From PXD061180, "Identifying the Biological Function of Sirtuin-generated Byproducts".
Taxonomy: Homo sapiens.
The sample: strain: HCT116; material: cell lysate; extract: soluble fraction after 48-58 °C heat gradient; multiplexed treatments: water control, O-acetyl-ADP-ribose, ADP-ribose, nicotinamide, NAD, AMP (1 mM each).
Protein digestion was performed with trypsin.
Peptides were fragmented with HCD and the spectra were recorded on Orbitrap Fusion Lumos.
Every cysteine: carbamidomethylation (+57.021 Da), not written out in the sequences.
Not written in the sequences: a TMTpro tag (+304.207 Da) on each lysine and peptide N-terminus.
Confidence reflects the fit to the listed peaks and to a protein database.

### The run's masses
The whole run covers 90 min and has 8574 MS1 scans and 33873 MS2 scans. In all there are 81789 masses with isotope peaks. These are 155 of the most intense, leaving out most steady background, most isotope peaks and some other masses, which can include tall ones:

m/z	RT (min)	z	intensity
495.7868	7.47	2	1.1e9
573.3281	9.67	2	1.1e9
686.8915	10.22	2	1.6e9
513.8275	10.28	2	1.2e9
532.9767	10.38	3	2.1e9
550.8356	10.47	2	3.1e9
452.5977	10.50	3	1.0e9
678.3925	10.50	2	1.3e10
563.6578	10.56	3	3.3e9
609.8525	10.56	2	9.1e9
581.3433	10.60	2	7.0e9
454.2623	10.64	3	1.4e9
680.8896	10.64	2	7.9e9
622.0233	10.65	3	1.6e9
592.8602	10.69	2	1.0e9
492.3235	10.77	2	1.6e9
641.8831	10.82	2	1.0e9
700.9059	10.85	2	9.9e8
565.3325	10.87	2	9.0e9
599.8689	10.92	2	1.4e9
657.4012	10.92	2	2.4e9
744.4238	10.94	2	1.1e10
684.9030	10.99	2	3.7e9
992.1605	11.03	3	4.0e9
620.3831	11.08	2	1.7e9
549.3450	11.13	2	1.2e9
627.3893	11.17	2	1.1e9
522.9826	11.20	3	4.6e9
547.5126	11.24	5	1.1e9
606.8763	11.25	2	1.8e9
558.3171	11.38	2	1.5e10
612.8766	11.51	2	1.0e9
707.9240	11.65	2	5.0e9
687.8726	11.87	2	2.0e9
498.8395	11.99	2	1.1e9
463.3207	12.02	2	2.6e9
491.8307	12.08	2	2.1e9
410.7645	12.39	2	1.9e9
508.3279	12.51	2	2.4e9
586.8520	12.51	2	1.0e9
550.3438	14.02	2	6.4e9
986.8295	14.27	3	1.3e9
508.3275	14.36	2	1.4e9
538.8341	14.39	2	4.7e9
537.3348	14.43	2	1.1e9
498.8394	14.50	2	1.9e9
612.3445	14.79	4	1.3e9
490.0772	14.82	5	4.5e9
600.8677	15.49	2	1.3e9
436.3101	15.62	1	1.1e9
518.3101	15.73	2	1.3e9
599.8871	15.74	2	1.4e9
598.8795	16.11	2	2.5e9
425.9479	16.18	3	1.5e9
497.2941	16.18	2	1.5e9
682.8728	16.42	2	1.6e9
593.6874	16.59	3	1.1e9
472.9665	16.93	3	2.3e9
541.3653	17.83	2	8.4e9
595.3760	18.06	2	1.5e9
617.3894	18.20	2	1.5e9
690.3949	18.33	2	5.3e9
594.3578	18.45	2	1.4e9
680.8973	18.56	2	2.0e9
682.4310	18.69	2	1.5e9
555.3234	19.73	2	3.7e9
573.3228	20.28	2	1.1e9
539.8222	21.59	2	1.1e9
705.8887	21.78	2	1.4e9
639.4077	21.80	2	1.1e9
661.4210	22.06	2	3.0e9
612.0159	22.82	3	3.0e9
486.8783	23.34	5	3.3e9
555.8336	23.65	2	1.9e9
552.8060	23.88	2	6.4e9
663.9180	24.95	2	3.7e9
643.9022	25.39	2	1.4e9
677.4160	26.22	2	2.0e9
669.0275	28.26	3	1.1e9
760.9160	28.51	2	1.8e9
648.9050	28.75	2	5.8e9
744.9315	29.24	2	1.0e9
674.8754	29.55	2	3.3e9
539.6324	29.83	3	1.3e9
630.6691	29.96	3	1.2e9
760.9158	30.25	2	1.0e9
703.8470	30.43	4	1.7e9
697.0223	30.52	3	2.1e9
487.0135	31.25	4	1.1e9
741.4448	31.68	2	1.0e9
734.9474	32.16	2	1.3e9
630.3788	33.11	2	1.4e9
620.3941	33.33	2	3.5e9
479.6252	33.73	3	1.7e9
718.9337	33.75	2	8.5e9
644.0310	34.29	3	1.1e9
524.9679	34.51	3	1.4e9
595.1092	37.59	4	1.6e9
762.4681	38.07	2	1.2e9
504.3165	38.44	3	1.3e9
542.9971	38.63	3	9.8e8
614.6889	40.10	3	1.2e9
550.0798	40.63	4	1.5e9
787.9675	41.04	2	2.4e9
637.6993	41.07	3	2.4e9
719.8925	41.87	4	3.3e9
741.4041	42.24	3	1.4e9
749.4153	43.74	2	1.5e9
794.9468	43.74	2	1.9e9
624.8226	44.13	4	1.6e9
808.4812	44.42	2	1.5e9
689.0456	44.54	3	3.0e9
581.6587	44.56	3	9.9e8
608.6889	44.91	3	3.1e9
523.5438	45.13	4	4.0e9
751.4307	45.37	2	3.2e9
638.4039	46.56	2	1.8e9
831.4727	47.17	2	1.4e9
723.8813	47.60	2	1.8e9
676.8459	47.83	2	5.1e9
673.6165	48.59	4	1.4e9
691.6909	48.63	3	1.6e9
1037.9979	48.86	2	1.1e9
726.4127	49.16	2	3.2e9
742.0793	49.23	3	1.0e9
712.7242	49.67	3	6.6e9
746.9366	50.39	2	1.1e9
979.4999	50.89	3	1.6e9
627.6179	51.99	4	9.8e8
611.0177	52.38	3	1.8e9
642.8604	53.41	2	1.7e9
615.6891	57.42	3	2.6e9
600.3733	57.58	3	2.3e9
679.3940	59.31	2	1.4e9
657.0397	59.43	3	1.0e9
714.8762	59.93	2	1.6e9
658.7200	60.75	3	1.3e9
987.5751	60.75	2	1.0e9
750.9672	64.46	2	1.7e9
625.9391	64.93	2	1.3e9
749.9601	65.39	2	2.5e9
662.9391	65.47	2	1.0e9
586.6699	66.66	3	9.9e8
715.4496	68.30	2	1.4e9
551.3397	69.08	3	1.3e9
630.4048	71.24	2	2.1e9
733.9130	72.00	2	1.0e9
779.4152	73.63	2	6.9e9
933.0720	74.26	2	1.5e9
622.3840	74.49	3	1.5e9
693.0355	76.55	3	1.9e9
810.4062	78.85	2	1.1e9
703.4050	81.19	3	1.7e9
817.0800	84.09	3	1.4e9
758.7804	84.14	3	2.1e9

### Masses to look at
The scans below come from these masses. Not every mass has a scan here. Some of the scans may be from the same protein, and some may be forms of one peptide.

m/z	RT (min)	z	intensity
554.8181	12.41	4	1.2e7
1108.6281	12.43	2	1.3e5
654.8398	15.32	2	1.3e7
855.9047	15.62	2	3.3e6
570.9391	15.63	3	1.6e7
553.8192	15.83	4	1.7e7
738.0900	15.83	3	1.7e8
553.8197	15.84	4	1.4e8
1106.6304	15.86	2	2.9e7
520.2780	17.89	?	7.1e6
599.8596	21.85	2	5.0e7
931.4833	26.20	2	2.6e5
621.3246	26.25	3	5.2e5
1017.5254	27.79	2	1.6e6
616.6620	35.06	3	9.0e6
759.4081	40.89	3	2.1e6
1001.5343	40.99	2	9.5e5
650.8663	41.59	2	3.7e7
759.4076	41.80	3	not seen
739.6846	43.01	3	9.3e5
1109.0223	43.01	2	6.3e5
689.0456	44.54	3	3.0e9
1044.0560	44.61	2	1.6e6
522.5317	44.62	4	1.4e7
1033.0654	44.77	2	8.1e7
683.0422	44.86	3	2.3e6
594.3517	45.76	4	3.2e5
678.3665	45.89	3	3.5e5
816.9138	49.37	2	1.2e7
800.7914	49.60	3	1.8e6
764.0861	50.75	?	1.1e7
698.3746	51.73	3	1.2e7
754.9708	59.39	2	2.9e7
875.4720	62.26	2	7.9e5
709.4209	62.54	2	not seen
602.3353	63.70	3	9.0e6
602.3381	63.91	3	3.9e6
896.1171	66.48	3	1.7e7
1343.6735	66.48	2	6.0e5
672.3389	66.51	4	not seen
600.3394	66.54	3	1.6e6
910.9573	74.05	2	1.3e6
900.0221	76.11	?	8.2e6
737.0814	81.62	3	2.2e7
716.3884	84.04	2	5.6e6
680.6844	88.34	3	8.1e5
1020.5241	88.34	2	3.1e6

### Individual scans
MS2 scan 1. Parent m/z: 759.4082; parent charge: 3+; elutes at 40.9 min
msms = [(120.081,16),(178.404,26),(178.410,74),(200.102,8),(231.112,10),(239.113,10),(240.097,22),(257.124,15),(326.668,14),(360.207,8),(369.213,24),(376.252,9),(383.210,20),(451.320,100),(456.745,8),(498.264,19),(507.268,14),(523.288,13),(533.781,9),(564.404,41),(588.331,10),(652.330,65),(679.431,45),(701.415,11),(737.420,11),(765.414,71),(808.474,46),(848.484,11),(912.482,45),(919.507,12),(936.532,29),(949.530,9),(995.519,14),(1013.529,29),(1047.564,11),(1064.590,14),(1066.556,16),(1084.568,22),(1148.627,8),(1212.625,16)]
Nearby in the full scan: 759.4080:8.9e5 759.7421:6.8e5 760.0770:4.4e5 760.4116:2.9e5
Ranking:
1) AM[+15.9949]EIFTAQQQEDIK (very strong, 99%)
Ion assignments: imm F at 120.081, AQ internal at 200.102, QQ internal at 257.124, b1 at 376.252, y1 at 451.320, b2 at 523.288, y2 at 564.404, b3-64 at 588.331, b3 at 652.330, y3 at 679.431, b4-64 at 701.415, a4 at 737.420, b4 at 765.414, y4 at 808.474, b5-64 at 848.484, b5 at 912.482, y5-17 at 919.507, y5 at 936.532, b6-64 at 949.530, b6-18 at 995.519, b6 at 1013.529, y6-17 at 1047.564, y6 at 1064.590, b7-18 at 1066.556, b7 at 1084.568, b8-64 at 1148.627, b8 at 1212.625

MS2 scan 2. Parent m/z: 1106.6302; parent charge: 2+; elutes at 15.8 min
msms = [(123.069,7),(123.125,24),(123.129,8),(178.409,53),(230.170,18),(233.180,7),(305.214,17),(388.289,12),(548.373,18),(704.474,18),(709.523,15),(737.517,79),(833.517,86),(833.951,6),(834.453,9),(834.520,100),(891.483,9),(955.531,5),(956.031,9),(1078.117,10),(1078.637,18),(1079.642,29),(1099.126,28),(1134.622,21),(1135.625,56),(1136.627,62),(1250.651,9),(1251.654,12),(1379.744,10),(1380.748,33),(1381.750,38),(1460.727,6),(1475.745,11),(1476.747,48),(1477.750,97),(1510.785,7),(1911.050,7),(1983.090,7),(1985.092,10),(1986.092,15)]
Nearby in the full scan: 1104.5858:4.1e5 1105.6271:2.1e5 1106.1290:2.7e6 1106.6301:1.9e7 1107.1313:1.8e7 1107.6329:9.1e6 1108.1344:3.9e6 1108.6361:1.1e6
Ranking:
1) KPEDWDERPK (very strong, 99%)
Ion assignments: whole tag at 305.214, y2 at 548.373, y3 at 704.474, a1 at 709.523, b1 at 737.517, y4 at 833.517, b4 at 1078.637, y6 at 1134.622, b6 at 1379.744, y9 at 1475.745

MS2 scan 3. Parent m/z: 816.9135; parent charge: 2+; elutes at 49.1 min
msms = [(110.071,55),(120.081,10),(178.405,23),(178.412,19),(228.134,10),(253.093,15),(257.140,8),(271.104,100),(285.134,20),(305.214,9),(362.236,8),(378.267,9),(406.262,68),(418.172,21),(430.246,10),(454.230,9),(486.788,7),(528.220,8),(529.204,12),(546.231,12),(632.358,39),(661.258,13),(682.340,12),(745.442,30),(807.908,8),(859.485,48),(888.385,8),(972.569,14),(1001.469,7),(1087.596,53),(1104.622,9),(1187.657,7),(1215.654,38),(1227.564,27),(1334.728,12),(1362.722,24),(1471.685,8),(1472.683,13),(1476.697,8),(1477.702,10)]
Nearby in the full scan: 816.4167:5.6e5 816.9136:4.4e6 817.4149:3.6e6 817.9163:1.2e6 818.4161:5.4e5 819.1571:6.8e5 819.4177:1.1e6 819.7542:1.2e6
Ranking:
1) TPELNLDQFHD (very strong, 99%)
Ion assignments: imm H at 110.071, imm F at 120.081, LN internal at 228.134, y2-18 at 253.093, FH-28 internal at 257.140, y2 at 271.104, FH internal at 285.134, whole tag at 305.214, a1 at 378.267, b1 at 406.262, y3 at 418.172, PELN internal at 454.230, y4-18 at 528.220, y4-17 at 529.204, y4 at 546.231, b3 at 632.358, y5 at 661.258, PELNLD internal at 682.340, b4 at 745.442, precursor-18(2+) at 807.908, b5 at 859.485, y7 at 888.385, b6 at 972.569, y8 at 1001.469, b7 at 1087.596, a8 at 1187.657, b8 at 1215.654, y10 at 1227.564, a9 at 1334.728, b9 at 1362.722

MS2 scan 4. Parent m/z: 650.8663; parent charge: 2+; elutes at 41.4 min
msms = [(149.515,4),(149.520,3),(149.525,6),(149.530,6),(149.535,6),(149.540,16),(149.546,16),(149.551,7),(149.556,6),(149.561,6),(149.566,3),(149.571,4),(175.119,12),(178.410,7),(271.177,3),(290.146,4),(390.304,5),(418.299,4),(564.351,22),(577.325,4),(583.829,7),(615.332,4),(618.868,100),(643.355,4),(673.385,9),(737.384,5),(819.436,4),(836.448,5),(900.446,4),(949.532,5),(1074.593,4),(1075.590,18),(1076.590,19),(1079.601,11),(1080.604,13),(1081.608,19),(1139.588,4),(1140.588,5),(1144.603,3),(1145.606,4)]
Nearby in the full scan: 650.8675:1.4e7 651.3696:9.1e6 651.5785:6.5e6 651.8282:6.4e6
Ranking:
1) LM[+15.9949]GDYLLR (strong, 90%)
Ion assignments: y1 at 175.119, y2-17 at 271.177, a1 at 390.304, b1 at 418.299, y4 at 564.351, precursor-64(2+) at 618.868, b4-64 at 673.385, b4 at 737.384, y7-64 at 819.436, b5-64 at 836.448, b5 at 900.446, b6-64 at 949.532

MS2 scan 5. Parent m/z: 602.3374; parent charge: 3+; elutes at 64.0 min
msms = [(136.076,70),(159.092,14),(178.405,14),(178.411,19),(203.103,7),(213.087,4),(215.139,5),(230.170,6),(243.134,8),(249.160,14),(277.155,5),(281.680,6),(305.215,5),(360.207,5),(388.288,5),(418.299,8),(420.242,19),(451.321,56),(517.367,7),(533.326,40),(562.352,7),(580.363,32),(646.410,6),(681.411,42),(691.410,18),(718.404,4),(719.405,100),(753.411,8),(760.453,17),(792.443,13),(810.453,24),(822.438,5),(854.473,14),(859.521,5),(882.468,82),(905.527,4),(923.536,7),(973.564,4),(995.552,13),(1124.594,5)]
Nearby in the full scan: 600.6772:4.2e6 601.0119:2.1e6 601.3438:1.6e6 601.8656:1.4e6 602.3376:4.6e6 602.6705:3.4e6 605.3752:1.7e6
Ranking:
1) DLWYLETEK (very strong, 99%)
Ion assignments: imm Y at 136.076, imm W at 159.092, LE-28 internal at 215.139, LE internal at 243.134, YL-28 internal at 249.160, YL internal at 277.155, y2-18(2+) at 281.680, whole tag at 305.215, b1 at 420.242, y1 at 451.321, b2 at 533.326, y2-18 at 562.352, y2 at 580.363, y3 at 681.411, a3 at 691.410, b3 at 719.405, y4-18 at 792.443, y4 at 810.453, a4 at 854.473, b4 at 882.468, y5-18 at 905.527, y5 at 923.536, b5 at 995.552, b6 at 1124.594

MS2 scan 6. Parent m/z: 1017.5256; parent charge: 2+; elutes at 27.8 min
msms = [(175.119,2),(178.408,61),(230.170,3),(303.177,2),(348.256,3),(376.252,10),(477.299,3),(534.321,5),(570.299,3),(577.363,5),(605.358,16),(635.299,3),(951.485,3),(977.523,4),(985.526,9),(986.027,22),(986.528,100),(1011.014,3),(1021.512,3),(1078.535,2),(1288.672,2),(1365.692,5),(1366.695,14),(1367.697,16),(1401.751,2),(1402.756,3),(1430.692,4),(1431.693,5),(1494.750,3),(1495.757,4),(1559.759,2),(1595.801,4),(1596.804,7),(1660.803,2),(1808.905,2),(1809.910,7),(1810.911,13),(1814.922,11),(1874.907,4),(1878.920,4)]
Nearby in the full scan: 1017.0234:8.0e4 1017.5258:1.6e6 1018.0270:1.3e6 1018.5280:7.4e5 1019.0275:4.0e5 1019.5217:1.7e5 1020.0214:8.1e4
Ranking:
1) ATGAPCSAGPLLGPSM[+15.9949]AR (moderate, 75%)
Ion assignments: y1 at 175.119, a1 at 348.256, b1 at 376.252, b2 at 477.299, b3 at 534.321, y6-64 at 570.299, a4 at 577.363, b4 at 605.358, precursor-64(2+) at 985.526, y14-64 at 1365.692

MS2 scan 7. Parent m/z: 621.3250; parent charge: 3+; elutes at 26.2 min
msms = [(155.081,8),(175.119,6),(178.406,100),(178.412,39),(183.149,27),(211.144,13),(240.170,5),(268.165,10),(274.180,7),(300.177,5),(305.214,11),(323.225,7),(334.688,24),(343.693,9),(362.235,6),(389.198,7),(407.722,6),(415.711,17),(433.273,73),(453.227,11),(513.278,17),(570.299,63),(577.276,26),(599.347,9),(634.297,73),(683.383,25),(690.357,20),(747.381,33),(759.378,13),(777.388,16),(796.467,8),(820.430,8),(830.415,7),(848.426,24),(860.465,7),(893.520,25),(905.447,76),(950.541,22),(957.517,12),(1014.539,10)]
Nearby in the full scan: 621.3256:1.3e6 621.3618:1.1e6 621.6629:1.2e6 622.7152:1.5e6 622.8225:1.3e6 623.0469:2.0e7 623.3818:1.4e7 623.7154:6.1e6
Ranking:
1) GAPCSAGPLLGPSM[+15.9949]AR (very strong, 98%)
Ion assignments: GP internal at 155.081, y1 at 175.119, PL-28 internal at 183.149, PL internal at 211.144, GPL internal at 268.165, whole tag at 305.214, b1 at 362.235, b2 at 433.273, y5-64 at 513.278, y6-64 at 570.299, y5 at 577.276, y6 at 634.297, y7-64 at 683.383, b4 at 690.357, y7 at 747.381, b5-18 at 759.378, b5 at 777.388, y8-64 at 796.467, a6 at 820.430, b6-18 at 830.415, b6 at 848.426, y8 at 860.465, y9-64 at 893.520, b7 at 905.447, y10-64 at 950.541, y9 at 957.517, y10 at 1014.539

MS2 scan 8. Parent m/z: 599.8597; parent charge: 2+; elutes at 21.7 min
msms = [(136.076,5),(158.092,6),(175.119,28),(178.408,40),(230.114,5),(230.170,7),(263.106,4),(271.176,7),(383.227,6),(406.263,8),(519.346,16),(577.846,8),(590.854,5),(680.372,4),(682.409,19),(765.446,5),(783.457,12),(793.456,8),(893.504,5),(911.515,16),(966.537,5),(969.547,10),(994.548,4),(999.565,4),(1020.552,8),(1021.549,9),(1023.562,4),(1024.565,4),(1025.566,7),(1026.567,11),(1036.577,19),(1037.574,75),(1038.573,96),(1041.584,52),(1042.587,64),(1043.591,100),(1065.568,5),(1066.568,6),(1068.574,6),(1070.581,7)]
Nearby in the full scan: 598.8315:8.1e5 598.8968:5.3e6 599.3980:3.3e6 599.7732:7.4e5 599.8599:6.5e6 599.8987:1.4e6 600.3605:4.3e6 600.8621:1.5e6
Ranking:
1) TLYTQIR (very strong, 99%)
Ion assignments: imm Y at 136.076, y1-17 at 158.092, y1 at 175.119, y2-17 at 271.176, b1 at 406.263, b2 at 519.346, precursor-18(2+) at 590.854, y5 at 680.372, b3 at 682.409, b4-18 at 765.446, b4 at 783.457, y6 at 793.456, b5-18 at 893.504, b5 at 911.515

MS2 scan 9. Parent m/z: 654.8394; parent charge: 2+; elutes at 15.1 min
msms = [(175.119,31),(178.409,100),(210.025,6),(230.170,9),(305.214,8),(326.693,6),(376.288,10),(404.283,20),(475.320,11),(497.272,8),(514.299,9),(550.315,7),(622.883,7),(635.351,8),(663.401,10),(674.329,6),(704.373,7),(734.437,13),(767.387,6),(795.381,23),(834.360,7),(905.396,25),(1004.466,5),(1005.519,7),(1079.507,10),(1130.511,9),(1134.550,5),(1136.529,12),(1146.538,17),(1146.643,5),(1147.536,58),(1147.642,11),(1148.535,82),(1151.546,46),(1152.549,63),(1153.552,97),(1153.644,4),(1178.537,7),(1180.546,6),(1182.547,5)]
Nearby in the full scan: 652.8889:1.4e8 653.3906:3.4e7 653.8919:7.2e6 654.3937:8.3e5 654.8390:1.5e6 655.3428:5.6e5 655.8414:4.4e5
Ranking:
1) VACCPLER (very strong, 99%)
Ion assignments: y1 at 175.119, whole tag at 305.214, a1 at 376.288, b1 at 404.283, b2 at 475.320, y4-17 at 497.272, y4 at 514.299, b3 at 635.351, y5 at 674.329, a4 at 767.387, b4 at 795.381, y6 at 834.360, y7 at 905.396, b6 at 1005.519, b7 at 1134.550

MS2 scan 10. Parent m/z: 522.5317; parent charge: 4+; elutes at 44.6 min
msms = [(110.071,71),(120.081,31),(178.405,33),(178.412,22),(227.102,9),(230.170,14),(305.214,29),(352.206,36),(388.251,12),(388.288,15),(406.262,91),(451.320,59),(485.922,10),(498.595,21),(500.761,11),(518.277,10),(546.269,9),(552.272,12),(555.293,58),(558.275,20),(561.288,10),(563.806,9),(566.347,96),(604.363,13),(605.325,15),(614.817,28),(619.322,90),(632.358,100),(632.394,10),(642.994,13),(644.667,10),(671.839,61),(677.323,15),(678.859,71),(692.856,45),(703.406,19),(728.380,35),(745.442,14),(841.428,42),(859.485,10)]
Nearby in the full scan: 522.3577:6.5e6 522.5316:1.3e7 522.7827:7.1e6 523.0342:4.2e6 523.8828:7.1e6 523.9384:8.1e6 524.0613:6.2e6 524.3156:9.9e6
Against scan 3, the neutral mass is about 454.29 Da heavier. Recurring here: that scan's b1, b3, b4 and b5.
Ranking:
1) TPELNLDQFHDK and a sodium ion in place of a proton (+21.982 Da), position not fixed by the fragments (strong, 90%)
Ion assignments: imm H at 110.071, imm F at 120.081, PE internal at 227.102, whole tag at 305.214, y3(2+) at 352.206, b1 at 406.262, y1 at 451.320, y9(3+) at 485.922, precursor-17(4+) at 518.277, y6(2+) at 558.275, y11(3+) at 561.288, y2 at 566.347, a3 at 604.363, y7(2+) at 614.817, b3 at 632.358, y8(2+) at 671.839, y3 at 703.406, y9(2+) at 728.380, b4 at 745.442, y11(2+) at 841.428, b5 at 859.485

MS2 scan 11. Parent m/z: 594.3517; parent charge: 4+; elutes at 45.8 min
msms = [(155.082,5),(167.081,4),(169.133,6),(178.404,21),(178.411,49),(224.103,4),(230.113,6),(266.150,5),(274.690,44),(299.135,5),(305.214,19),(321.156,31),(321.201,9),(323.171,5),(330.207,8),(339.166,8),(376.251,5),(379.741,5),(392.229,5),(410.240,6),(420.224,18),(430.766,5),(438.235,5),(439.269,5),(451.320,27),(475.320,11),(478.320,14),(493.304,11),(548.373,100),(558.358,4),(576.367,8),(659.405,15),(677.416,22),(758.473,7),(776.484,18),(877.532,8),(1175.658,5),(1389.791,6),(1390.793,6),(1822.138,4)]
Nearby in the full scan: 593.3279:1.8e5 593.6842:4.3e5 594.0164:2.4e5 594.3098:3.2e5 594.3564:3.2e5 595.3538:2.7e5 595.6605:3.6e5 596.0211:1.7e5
Ranking:
1) AVTTVTQSTPVPGPSVPK (very strong, 99%)
Ion assignments: PG internal at 155.082, TQ internal at 230.113, y2(2+) at 274.690, whole tag at 305.214, PGPS internal at 339.166, b1 at 376.251, PGPSV internal at 438.235, y1 at 451.320, b2 at 475.320, y7(2+) at 493.304, y2 at 548.373, b3-18 at 558.358, b3 at 576.367, b4-18 at 659.405, b4 at 677.416, b5-18 at 758.473, b5 at 776.484, b6 at 877.532, b9-18 at 1175.658, b11 at 1389.791, b11 iso1 at 1390.793

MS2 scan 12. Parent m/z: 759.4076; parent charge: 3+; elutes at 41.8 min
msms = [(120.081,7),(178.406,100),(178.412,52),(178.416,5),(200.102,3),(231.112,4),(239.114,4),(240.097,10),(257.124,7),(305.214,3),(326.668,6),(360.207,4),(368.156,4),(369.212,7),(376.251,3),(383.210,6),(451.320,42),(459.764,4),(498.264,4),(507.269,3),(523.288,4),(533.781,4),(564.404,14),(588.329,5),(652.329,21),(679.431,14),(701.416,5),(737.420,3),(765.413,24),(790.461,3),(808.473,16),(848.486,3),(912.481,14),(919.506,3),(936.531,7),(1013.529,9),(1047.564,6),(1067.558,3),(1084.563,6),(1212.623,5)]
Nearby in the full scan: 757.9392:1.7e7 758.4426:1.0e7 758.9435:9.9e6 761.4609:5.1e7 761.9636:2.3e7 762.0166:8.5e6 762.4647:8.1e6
Same precursor as scan 1. Recurring here: scan 1's b6, b7, b8, y1, y2, y3, y4 and y5.
Ranking:
1) AM[+15.9949]EIFTAQQQEDIK (very strong, 99%)
Ion assignments: imm F at 120.081, AQ internal at 200.102, QQ internal at 257.124, whole tag at 305.214, b1 at 376.251, y1 at 451.320, y5-18(2+) at 459.764, b2 at 523.288, y2 at 564.404, b3-64 at 588.329, b3 at 652.329, y3 at 679.431, b4-64 at 701.416, a4 at 737.420, b4 at 765.413, y4-18 at 790.461, y4 at 808.473, b5-64 at 848.486, b5 at 912.481, y5-17 at 919.506, y5 at 936.531, b6 at 1013.529, y6-17 at 1047.564, b7 at 1084.563, b8 at 1212.623

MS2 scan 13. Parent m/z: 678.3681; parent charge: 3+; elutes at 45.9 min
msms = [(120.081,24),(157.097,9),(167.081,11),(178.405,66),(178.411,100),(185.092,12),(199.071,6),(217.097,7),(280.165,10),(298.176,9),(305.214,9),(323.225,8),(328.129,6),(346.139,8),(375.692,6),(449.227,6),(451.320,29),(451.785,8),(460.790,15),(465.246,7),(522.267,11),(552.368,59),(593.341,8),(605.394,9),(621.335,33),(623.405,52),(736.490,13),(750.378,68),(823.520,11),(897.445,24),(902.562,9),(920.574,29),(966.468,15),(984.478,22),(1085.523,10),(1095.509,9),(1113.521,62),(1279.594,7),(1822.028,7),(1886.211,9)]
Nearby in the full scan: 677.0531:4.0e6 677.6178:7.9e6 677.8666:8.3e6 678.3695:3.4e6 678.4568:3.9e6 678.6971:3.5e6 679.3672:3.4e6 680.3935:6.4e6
Ranking:
1) CGVEFSEPSLATK (very strong, 99%)
Ion assignments: imm F at 120.081, GV internal at 157.097, PS-18 internal at 167.081, PS internal at 185.092, PSL-18 internal at 280.165, PSL internal at 298.176, whole tag at 305.214, y1 at 451.320, y6-18(2+) at 451.785, y6(2+) at 460.790, b1 at 465.246, b2 at 522.267, y2 at 552.368, a3 at 593.341, y3-18 at 605.394, b3 at 621.335, y3 at 623.405, y4 at 736.490, b4 at 750.378, y5 at 823.520, b5 at 897.445, y6-18 at 902.562, y6 at 920.574, b6-18 at 966.468, b6 at 984.478, a7 at 1085.523, b7-18 at 1095.509, b7 at 1113.521, b9-18 at 1279.594

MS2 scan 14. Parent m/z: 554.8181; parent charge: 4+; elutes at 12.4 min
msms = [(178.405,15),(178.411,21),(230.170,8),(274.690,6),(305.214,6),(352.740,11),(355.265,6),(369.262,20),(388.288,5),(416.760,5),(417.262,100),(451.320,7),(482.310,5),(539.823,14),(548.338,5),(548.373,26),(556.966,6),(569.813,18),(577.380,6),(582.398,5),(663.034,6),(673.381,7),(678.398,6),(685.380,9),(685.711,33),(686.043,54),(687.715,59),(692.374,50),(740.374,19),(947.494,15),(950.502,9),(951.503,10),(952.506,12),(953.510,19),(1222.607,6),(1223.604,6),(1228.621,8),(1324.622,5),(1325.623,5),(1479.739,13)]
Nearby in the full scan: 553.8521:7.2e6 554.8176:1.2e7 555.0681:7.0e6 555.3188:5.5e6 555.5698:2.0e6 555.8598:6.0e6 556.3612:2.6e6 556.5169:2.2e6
Ranking:
1) KPEDW[+3.9949]DERPK (strong, 90%)
Ion assignments: y2(2+) at 274.690, whole tag at 305.214, y3(2+) at 352.740, b1(2+) at 369.262, y4(2+) at 417.262, y1 at 451.320, b3(2+) at 482.310, b4(2+) at 539.823, y2 at 548.373, b8(3+) at 556.966, y6(2+) at 569.813, b6(2+) at 692.374, y9(2+) at 740.374, y9 at 1479.739

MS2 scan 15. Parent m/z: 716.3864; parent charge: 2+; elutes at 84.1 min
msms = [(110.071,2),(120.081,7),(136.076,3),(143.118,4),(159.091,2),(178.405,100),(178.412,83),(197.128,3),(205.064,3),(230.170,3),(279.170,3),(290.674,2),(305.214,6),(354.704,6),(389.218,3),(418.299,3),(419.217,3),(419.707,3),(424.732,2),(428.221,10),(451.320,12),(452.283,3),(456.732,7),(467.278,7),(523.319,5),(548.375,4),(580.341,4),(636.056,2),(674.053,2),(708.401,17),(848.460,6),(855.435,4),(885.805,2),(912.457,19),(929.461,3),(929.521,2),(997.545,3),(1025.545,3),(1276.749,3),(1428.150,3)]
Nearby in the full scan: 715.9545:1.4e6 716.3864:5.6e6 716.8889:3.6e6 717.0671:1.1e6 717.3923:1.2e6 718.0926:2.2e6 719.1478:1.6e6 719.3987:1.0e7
Ranking:
1) FAGQM[+15.9949]GIQLF (very strong, 99%)
Ion assignments: imm F at 120.081, y2 at 279.170, whole tag at 305.214, y3-18 at 389.218, b1 at 452.283, b2 at 523.319, b3 at 580.341, b4 at 708.401, b6-64 at 848.460, b5 at 855.435, b6 at 912.457, a7 at 997.545, b7 at 1025.545

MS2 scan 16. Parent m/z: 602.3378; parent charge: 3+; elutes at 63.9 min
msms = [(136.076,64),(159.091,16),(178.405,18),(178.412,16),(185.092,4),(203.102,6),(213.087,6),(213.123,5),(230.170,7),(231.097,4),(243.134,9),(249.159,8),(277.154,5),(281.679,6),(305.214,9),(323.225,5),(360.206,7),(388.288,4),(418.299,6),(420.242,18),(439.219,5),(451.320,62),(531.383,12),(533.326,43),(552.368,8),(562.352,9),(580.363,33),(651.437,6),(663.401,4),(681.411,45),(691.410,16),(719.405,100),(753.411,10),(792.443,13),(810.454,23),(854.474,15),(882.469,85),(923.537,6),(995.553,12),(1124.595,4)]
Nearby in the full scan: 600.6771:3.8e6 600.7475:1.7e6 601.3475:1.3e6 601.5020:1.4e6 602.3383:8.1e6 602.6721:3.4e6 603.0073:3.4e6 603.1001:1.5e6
Same precursor as scan 5 and at about the same time. The peaks in common include that scan's b4, b5, b6, y1, y2, y3, y4 and y5.
Ranking:
1) DLWYLETEK (very strong, 99%)
Ion assignments: imm Y at 136.076, imm W at 159.091, ET-28 internal at 203.102, ET-18 internal at 213.087, ET internal at 231.097, LE internal at 243.134, YL-28 internal at 249.159, YL internal at 277.154, y2-18(2+) at 281.679, whole tag at 305.214, b1 at 420.242, y1 at 451.320, b2 at 533.326, y2-18 at 562.352, y2 at 580.363, y3-18 at 663.401, y3 at 681.411, a3 at 691.410, b3 at 719.405, y4-18 at 792.443, y4 at 810.454, a4 at 854.474, b4 at 882.469, y5 at 923.537, b5 at 995.553, b6 at 1124.595

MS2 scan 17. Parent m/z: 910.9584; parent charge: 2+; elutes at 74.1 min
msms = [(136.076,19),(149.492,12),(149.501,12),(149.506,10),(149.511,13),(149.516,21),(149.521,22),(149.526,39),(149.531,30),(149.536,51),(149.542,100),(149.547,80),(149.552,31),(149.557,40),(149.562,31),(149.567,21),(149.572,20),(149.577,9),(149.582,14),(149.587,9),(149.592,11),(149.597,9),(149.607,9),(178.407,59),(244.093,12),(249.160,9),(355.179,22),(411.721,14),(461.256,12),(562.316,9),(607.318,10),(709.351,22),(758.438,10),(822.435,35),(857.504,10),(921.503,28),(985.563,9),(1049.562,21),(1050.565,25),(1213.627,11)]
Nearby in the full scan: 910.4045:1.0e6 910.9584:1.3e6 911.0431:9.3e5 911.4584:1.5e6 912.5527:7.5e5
Ranking:
1) QEM[+15.9949]LVQYLQDAY (moderate, 65%)
Ion assignments: imm Y at 136.076, b2 at 562.316, b3 at 709.351, b4-64 at 758.438, b4 at 822.435, b5-64 at 857.504, b5 at 921.503, b6-64 at 985.563, b6 at 1049.562, b6 iso1 at 1050.565

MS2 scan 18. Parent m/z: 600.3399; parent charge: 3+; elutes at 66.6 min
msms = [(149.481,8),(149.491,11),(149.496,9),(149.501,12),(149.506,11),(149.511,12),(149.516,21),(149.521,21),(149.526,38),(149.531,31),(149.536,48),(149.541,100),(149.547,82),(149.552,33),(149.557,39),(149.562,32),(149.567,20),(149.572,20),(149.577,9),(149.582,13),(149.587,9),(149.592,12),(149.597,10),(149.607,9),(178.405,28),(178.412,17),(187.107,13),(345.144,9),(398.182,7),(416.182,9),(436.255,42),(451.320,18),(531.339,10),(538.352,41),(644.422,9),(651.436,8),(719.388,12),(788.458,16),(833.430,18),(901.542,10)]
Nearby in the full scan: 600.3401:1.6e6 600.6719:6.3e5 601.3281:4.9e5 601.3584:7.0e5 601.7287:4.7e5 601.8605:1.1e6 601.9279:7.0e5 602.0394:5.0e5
Ranking:
1) MPWNVDTLSK (very strong, 99%)
Ion assignments: b1 at 436.255, y1 at 451.320, y2 at 538.352, y3 at 651.436, b3 at 719.388, b4 at 833.430

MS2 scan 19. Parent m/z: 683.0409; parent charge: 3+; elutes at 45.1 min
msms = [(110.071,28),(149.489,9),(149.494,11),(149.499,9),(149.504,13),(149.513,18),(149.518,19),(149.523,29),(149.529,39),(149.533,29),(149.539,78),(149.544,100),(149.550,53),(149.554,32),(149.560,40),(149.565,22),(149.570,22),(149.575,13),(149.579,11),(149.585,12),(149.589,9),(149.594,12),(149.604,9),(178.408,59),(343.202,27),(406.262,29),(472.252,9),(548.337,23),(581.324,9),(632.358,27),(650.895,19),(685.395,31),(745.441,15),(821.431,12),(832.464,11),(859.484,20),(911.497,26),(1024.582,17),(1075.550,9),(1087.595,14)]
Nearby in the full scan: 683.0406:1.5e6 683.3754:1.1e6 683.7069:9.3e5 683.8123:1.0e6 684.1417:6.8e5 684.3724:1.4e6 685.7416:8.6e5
Against scan 10, the neutral mass is about 40.00 Da lighter. Recurring here: that scan's b1, b3, b4 and b5. Moved by the same mass, divided by the ion's charge: that scan's y11(2+) to 821.431.
Ranking:
1) TPELNLDQFHD[-18.0106]K (strong, 90%)
Ion assignments: imm H at 110.071, y3(2+) at 343.202, b1 at 406.262, y5-17(2+) at 472.252, y2 at 548.337, b3 at 632.358, y3 at 685.395, b4 at 745.441, y11(2+) at 821.431, y4 at 832.464, b5 at 859.484, y6 at 1075.550, b7 at 1087.595

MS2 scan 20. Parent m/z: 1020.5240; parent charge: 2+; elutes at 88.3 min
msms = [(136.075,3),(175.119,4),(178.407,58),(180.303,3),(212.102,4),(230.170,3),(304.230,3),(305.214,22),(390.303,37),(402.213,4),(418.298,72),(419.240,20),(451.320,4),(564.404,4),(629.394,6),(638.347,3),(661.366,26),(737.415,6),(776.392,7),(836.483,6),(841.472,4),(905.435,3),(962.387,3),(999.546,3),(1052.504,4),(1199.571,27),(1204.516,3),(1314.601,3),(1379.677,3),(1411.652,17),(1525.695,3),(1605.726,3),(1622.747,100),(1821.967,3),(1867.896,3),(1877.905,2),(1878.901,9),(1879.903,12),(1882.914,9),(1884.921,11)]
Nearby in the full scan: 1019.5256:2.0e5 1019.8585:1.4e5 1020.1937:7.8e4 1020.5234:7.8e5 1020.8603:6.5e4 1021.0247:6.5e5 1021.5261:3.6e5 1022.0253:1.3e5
Ranking:
1) IPNPDFFEDLEPFR (very strong, 99%)
Ion assignments: y1 at 175.119, PN internal at 212.102, whole tag at 305.214, a1 at 390.303, y3-17 at 402.213, b1 at 418.298, y3 at 419.240, b3 at 629.394, y5 at 661.366, y6 at 776.392, b5 at 841.472, y7 at 905.435, y8 at 1052.504, y9 at 1199.571, y10 at 1314.601, b9 at 1379.677, y11 at 1411.652, y12 at 1525.695, y13-17 at 1605.726, y13 at 1622.747

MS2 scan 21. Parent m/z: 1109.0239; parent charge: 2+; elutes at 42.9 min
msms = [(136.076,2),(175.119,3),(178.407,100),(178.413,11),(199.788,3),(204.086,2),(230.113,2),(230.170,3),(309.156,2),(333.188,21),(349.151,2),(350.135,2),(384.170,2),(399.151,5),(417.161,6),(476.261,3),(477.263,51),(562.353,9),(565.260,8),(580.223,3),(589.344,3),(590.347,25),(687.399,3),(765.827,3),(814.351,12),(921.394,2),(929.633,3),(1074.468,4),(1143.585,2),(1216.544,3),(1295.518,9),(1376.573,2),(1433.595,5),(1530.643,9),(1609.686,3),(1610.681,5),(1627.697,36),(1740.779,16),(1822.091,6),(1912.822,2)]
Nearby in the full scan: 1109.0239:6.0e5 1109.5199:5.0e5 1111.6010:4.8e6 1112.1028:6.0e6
Ranking:
1) GDIPPGCAAYGFVCDGTR (very strong, 99%)
Ion assignments: imm Y at 136.076, y1 at 175.119, y3 at 333.188, b2 at 477.263, a3 at 562.353, b3 at 590.347, b4 at 687.399, y14(2+) at 765.827, y15(2+) at 814.351, y9 at 1074.468, b9 at 1143.585, y11 at 1216.544, y12 at 1376.573, y13 at 1433.595, y14 at 1530.643, y15-18 at 1609.686, y15-17 at 1610.681, y15 at 1627.697, y16 at 1740.779

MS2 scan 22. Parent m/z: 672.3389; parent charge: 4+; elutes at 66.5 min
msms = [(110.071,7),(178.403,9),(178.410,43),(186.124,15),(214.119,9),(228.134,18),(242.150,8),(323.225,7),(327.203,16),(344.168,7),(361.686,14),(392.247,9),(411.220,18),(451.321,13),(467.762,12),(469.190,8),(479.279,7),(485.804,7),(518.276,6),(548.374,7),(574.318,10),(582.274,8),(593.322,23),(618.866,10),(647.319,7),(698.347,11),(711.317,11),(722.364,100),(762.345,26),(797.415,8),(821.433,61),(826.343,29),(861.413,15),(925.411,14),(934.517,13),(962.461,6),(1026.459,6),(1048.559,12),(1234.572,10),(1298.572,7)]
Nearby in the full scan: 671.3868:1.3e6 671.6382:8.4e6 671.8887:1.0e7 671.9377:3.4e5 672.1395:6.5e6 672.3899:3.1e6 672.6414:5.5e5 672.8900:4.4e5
Ranking:
1) SSNEVLNVIQGNTTVDELM[+15.9949]M[+15.9949]R (very strong, 99%)
Ion assignments: NV-28 internal at 186.124, NV internal at 214.119, LN internal at 228.134, IQ internal at 242.150, VLN internal at 327.203, b1 at 392.247, y3 at 469.190, b2 at 479.279, y4-64 at 518.276, y4 at 582.274, b3 at 593.322, y5-64 at 647.319, y5 at 711.317, b4 at 722.364, y6-64 at 762.345, b5 at 821.433, y6 at 826.343, y7-64 at 861.413, y7 at 925.411, b6 at 934.517, y8-64 at 962.461, y8 at 1026.459, b7 at 1048.559, y11-64 at 1234.572, y11 at 1298.572

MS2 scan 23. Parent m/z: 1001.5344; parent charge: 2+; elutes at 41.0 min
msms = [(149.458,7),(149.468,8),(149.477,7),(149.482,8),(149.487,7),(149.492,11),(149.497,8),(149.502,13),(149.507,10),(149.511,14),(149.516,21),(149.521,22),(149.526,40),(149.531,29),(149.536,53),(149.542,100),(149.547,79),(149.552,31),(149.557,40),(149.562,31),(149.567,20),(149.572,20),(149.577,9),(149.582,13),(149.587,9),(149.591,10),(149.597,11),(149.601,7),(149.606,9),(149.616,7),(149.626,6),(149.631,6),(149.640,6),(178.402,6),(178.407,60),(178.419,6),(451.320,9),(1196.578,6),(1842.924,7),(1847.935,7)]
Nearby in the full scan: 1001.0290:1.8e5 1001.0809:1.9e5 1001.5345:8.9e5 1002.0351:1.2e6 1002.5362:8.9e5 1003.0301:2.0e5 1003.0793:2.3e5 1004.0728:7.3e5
Ranking:
1) CADCGTILLQDK (weak, 45%)
Ion assignments: y1 at 451.320

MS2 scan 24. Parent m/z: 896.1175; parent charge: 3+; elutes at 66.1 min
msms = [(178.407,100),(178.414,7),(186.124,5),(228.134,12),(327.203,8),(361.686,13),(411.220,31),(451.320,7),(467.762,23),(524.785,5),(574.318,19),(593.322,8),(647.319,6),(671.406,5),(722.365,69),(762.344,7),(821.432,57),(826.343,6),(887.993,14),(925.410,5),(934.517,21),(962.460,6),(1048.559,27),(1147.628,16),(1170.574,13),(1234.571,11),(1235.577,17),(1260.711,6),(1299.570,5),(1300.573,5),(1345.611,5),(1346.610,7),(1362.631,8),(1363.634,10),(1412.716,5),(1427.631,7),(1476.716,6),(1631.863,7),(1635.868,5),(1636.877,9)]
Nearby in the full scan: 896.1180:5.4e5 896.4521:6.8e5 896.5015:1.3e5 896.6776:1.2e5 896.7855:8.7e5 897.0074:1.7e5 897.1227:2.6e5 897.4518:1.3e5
Same neutral mass as scan 22, in a different charge state and at about the same time. Recurring here: that scan's b3, b4, b5, b6, b7, y6 and y7.
Ranking:
1) SSNEVLNVIQGNTTVDELM[+15.9949]M[+15.9949]R (strong, 90%)
Ion assignments: VLN internal at 327.203, b3 at 593.322, y5-64 at 647.319, b4 at 722.365, y6-64 at 762.344, b5 at 821.432, y6 at 826.343, y7 at 925.410, b6 at 934.517, y8-64 at 962.460, b7 at 1048.559, b8 at 1147.628, y11-64 at 1234.571, y11-64 iso1 at 1235.577, b9 at 1260.711, y12-64 at 1362.631, y12-64 iso1 at 1363.634

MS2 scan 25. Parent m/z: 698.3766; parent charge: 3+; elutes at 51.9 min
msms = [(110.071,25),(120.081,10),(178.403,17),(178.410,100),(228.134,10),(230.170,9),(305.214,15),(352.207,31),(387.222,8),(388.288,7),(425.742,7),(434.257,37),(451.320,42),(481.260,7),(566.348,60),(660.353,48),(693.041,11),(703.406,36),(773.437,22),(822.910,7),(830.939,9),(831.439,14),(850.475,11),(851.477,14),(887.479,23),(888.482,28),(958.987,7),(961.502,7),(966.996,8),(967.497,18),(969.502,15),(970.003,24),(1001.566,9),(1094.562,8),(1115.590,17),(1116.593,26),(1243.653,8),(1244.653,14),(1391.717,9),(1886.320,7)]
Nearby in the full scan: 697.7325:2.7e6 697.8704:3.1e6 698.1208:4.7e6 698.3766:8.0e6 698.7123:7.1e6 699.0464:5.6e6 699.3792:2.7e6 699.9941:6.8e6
Compared with scan 10, the neutral mass is about 6.01 Da heavier. The peaks in common include that scan's y1, y2, y3 and y3(2+).
Ranking:
1) T[+27.9949]PELNLDQFHDK (strong, 90%)
Ion assignments: imm H at 110.071, imm F at 120.081, LN internal at 228.134, whole tag at 305.214, y3(2+) at 352.207, y4(2+) at 425.742, b1 at 434.257, y1 at 451.320, y5-17(2+) at 481.260, y2 at 566.348, b3 at 660.353, y3 at 703.406, b4 at 773.437, y4 at 850.475, b5 at 887.479, y5-17 at 961.502, b7 at 1115.590, b8 at 1243.653

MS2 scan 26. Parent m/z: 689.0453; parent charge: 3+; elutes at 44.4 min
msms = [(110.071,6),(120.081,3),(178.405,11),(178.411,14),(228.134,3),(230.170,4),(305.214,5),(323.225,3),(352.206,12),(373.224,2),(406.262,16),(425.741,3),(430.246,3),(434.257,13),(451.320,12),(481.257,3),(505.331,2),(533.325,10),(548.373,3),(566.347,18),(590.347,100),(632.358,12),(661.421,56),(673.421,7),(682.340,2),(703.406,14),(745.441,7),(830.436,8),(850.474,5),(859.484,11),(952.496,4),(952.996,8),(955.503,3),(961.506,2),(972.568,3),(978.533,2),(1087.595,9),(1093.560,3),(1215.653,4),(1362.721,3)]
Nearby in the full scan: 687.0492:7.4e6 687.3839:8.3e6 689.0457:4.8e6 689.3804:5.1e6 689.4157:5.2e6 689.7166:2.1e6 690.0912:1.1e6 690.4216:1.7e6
Against scan 19, this peptide measures about 18.01 Da heavier. The peaks in common include scan 19's b1, b3, b4, b5 and b7. Shifted by that mass, divided by the ion's charge: scan 19's y2 to 566.347, y3 to 703.406, y3(2+) to 352.206, y4 to 850.474, y6 to 1093.560.
Ranking:
1) TPELNLDQFHDK (very strong, 99%)
Ion assignments: imm H at 110.071, imm F at 120.081, whole tag at 305.214, y3(2+) at 352.206, b1 at 406.262, y4(2+) at 425.741, y1 at 451.320, y5-17(2+) at 481.257, y2 at 566.347, b3 at 632.358, PELNLD internal at 682.340, y3 at 703.406, b4 at 745.441, y11(2+) at 830.436, y4 at 850.474, b5 at 859.484, y5-17 at 961.506, b6 at 972.568, y5 at 978.533, b7 at 1087.595, y6 at 1093.560, b8 at 1215.653, b9 at 1362.721

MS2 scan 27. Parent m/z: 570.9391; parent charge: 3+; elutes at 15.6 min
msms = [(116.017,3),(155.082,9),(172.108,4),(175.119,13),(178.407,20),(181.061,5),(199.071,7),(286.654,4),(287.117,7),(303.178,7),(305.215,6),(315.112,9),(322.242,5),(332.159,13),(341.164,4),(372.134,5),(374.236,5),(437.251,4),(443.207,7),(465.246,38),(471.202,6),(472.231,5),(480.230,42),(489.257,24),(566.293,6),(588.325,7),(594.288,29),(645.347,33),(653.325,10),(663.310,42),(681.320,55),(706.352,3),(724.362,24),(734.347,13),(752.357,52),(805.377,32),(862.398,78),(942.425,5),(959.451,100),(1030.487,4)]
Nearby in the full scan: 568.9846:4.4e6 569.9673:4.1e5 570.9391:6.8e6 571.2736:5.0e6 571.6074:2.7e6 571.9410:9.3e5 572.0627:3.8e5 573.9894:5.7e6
Ranking:
1) CESAPGCGVWQR (very strong, 99%)
Ion assignments: PG internal at 155.082, y1 at 175.119, y2 at 303.178, whole tag at 305.215, PGC internal at 315.112, PGCG internal at 372.134, a1 at 437.251, b1 at 465.246, PGCGV internal at 471.202, y3-17 at 472.231, y8(2+) at 480.230, y3 at 489.257, a2 at 566.293, y4 at 588.325, b2 at 594.288, y5 at 645.347, a3 at 653.325, b3-18 at 663.310, b3 at 681.320, a4 at 724.362, b4-18 at 734.347, b4 at 752.357, y6 at 805.377, y7 at 862.398, y8-17 at 942.425, y8 at 959.451, y9 at 1030.487

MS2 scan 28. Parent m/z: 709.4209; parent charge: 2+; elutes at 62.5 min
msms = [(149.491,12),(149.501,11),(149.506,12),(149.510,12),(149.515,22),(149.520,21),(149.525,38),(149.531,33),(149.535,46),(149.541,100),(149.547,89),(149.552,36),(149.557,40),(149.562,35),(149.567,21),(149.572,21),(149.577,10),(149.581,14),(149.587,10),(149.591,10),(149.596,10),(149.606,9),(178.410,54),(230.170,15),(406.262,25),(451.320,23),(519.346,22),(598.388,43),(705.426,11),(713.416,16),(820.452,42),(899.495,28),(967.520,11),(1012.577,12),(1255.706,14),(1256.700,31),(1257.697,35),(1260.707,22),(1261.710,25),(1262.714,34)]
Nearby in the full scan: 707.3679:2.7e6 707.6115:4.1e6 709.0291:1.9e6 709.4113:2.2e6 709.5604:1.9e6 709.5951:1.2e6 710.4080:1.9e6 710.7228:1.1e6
Ranking:
1) TIM[+15.9949]PGFK (weak, 45%)
Ion assignments: b1 at 406.262, y1 at 451.320, b2 at 519.346, y2 at 598.388, b5 at 820.452, y5 at 899.495, b6 at 967.520, y6 at 1012.577

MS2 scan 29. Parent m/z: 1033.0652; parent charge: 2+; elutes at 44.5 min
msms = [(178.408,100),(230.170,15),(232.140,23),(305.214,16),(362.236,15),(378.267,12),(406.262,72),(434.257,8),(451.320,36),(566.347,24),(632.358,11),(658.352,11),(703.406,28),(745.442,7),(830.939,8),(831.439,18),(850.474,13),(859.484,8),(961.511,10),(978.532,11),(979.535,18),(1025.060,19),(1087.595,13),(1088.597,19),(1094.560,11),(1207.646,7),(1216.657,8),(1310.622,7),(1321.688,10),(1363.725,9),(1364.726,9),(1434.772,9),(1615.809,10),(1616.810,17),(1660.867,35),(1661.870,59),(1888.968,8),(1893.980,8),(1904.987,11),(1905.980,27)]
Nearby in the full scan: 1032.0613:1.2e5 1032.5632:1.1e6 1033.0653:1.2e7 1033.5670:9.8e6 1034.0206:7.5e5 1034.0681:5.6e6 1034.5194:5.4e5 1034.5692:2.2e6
Same neutral mass as scan 26, at another charge and at about the same time. Shared peaks include that scan's b4, b5, b7, y1, y2, y3, y4 and y5.
Ranking:
1) TPELNLDQFHDK (very strong, 99%)
Ion assignments: whole tag at 305.214, a1 at 378.267, b1 at 406.262, y1 at 451.320, y2 at 566.347, b3 at 632.358, y3 at 703.406, b4 at 745.442, y4 at 850.474, b5 at 859.484, y5-17 at 961.511, y5 at 978.532, b7 at 1087.595

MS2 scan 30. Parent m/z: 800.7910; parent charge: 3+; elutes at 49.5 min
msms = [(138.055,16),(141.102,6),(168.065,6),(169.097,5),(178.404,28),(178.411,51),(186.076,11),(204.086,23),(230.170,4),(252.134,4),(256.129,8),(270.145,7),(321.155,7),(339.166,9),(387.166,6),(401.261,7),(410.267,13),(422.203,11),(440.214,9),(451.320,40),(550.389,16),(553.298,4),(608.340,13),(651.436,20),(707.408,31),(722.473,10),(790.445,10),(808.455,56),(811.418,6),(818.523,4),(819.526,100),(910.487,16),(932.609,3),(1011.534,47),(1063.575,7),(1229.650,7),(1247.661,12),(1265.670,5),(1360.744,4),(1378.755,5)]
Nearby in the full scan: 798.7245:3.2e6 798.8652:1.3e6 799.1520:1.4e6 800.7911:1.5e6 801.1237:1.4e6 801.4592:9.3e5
Ranking: no confident match

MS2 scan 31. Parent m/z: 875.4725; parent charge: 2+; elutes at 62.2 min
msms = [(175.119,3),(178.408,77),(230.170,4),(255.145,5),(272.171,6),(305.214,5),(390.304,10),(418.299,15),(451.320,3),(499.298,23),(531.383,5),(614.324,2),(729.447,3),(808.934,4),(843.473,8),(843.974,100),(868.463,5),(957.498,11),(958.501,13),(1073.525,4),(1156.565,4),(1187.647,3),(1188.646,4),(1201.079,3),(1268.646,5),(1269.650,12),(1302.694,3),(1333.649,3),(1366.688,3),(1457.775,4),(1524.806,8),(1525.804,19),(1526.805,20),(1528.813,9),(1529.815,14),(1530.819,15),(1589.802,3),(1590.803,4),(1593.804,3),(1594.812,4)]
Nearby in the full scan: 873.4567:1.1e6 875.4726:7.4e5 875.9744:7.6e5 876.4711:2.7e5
Ranking:
1) ILM[+15.9949]DTLEDNIPR (very strong, 99%)
Ion assignments: y1 at 175.119, y2-17 at 255.145, y2 at 272.171, whole tag at 305.214, a1 at 390.304, b1 at 418.299, y4 at 499.298, b2 at 531.383, y5 at 614.324, b4-64 at 729.447, precursor-64(2+) at 843.473, y8 at 957.498, y8 iso1 at 958.501, b8-64 at 1187.647, y11-64 at 1268.646

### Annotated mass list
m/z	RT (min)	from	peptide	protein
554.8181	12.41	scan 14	KPEDW[+3.9949]DERPK	CANX
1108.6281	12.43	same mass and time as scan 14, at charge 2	KPEDW[+3.9949]DERPK	CANX
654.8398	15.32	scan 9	VACCPLER	NCAPD2
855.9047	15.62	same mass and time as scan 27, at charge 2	CESAPGCGVWQR	CANX
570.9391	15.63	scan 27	CESAPGCGVWQR	CANX
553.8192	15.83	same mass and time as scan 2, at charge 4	KPEDWDERPK	CANX
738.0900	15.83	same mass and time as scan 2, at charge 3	KPEDWDERPK	CANX
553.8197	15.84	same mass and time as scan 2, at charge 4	KPEDWDERPK	CANX
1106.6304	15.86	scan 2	KPEDWDERPK	CANX
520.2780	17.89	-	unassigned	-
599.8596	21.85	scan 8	TLYTQIR	GPS1
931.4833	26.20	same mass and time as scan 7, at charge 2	GAPCSAGPLLGPSM[+15.9949]AR	HCFC1
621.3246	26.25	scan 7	GAPCSAGPLLGPSM[+15.9949]AR	HCFC1
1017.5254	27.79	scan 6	ATGAPCSAGPLLGPSM[+15.9949]AR (uncertain)	HCFC1, if the peptide is right
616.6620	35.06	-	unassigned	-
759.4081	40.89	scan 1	AM[+15.9949]EIFTAQQQEDIK	FAF1
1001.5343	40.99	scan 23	CADCGTILLQDK (only a guess)	ZNRD2, if the peptide is right
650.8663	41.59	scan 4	LM[+15.9949]GDYLLR	ZNRD2
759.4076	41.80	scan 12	AM[+15.9949]EIFTAQQQEDIK	FAF1
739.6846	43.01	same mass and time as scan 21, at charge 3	GDIPPGCAAYGFVCDGTR	HCFC1
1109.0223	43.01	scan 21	GDIPPGCAAYGFVCDGTR	HCFC1
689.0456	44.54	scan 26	TPELNLDQFHDK	CANX
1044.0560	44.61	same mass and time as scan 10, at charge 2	TPELNLDQFHDK plus a sodium ion in place of a proton (+21.982 Da), site not determined	CANX
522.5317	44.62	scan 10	TPELNLDQFHDK, carrying a sodium ion in place of a proton (+21.982 Da) at an undetermined site	CANX
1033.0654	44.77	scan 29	TPELNLDQFHDK	CANX
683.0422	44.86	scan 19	TPELNLDQFHD[-18.0106]K	CANX
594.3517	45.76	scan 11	AVTTVTQSTPVPGPSVPK	a variant or close relative of HCFC1
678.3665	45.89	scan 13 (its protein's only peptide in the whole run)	CGVEFSEPSLATK	MIDEAS (rests on one peptide)
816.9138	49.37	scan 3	TPELNLDQFHD	CANX
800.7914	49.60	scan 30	unassigned	-
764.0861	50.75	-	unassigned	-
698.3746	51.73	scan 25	T[+27.9949]PELNLDQFHDK	CANX
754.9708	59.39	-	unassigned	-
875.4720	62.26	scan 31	ILM[+15.9949]DTLEDNIPR	HCFC1
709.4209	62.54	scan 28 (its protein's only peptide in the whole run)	TIM[+15.9949]PGFK (only a guess)	TDRD6, if the peptide is right (rests on one peptide)
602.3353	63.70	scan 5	DLWYLETEK	HCFC1
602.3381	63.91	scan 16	DLWYLETEK	HCFC1
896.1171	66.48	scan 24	SSNEVLNVIQGNTTVDELM[+15.9949]M[+15.9949]R	FAF1
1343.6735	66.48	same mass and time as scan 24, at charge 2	SSNEVLNVIQGNTTVDELM[+15.9949]M[+15.9949]R	FAF1
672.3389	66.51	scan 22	SSNEVLNVIQGNTTVDELM[+15.9949]M[+15.9949]R	FAF1
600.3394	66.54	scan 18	MPWNVDTLSK	CDC37
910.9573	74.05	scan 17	QEM[+15.9949]LVQYLQDAY (uncertain)	NCAPD2, if the peptide is right
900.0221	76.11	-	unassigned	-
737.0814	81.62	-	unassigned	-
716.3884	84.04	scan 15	FAGQM[+15.9949]GIQLF	RAB35
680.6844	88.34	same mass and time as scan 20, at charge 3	IPNPDFFEDLEPFR	CANX
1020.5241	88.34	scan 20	IPNPDFFEDLEPFR	CANX

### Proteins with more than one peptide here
- Scans 1, 12, 22 and 24: 2 peptides of FAS-associated factor 1 (FAF1, Q9UNN5). These scans cover residues 459-479 and 483-496 of its 650 residues.
- Scans 2, 3, 10, 14, 19, 20, 25, 26, 27 and 29: 5 peptides of Calnexin (CANX, P27824). These scans cover residues 171-182, 283-292, 360-371 and 402-415 of its 592 residues.
- Scans 5, 7, 11, 16, 21 and 31: 5 peptides of Host cell factor 1 (HCFC1, P51610) or of its close relatives. Scan 6 may belong here too.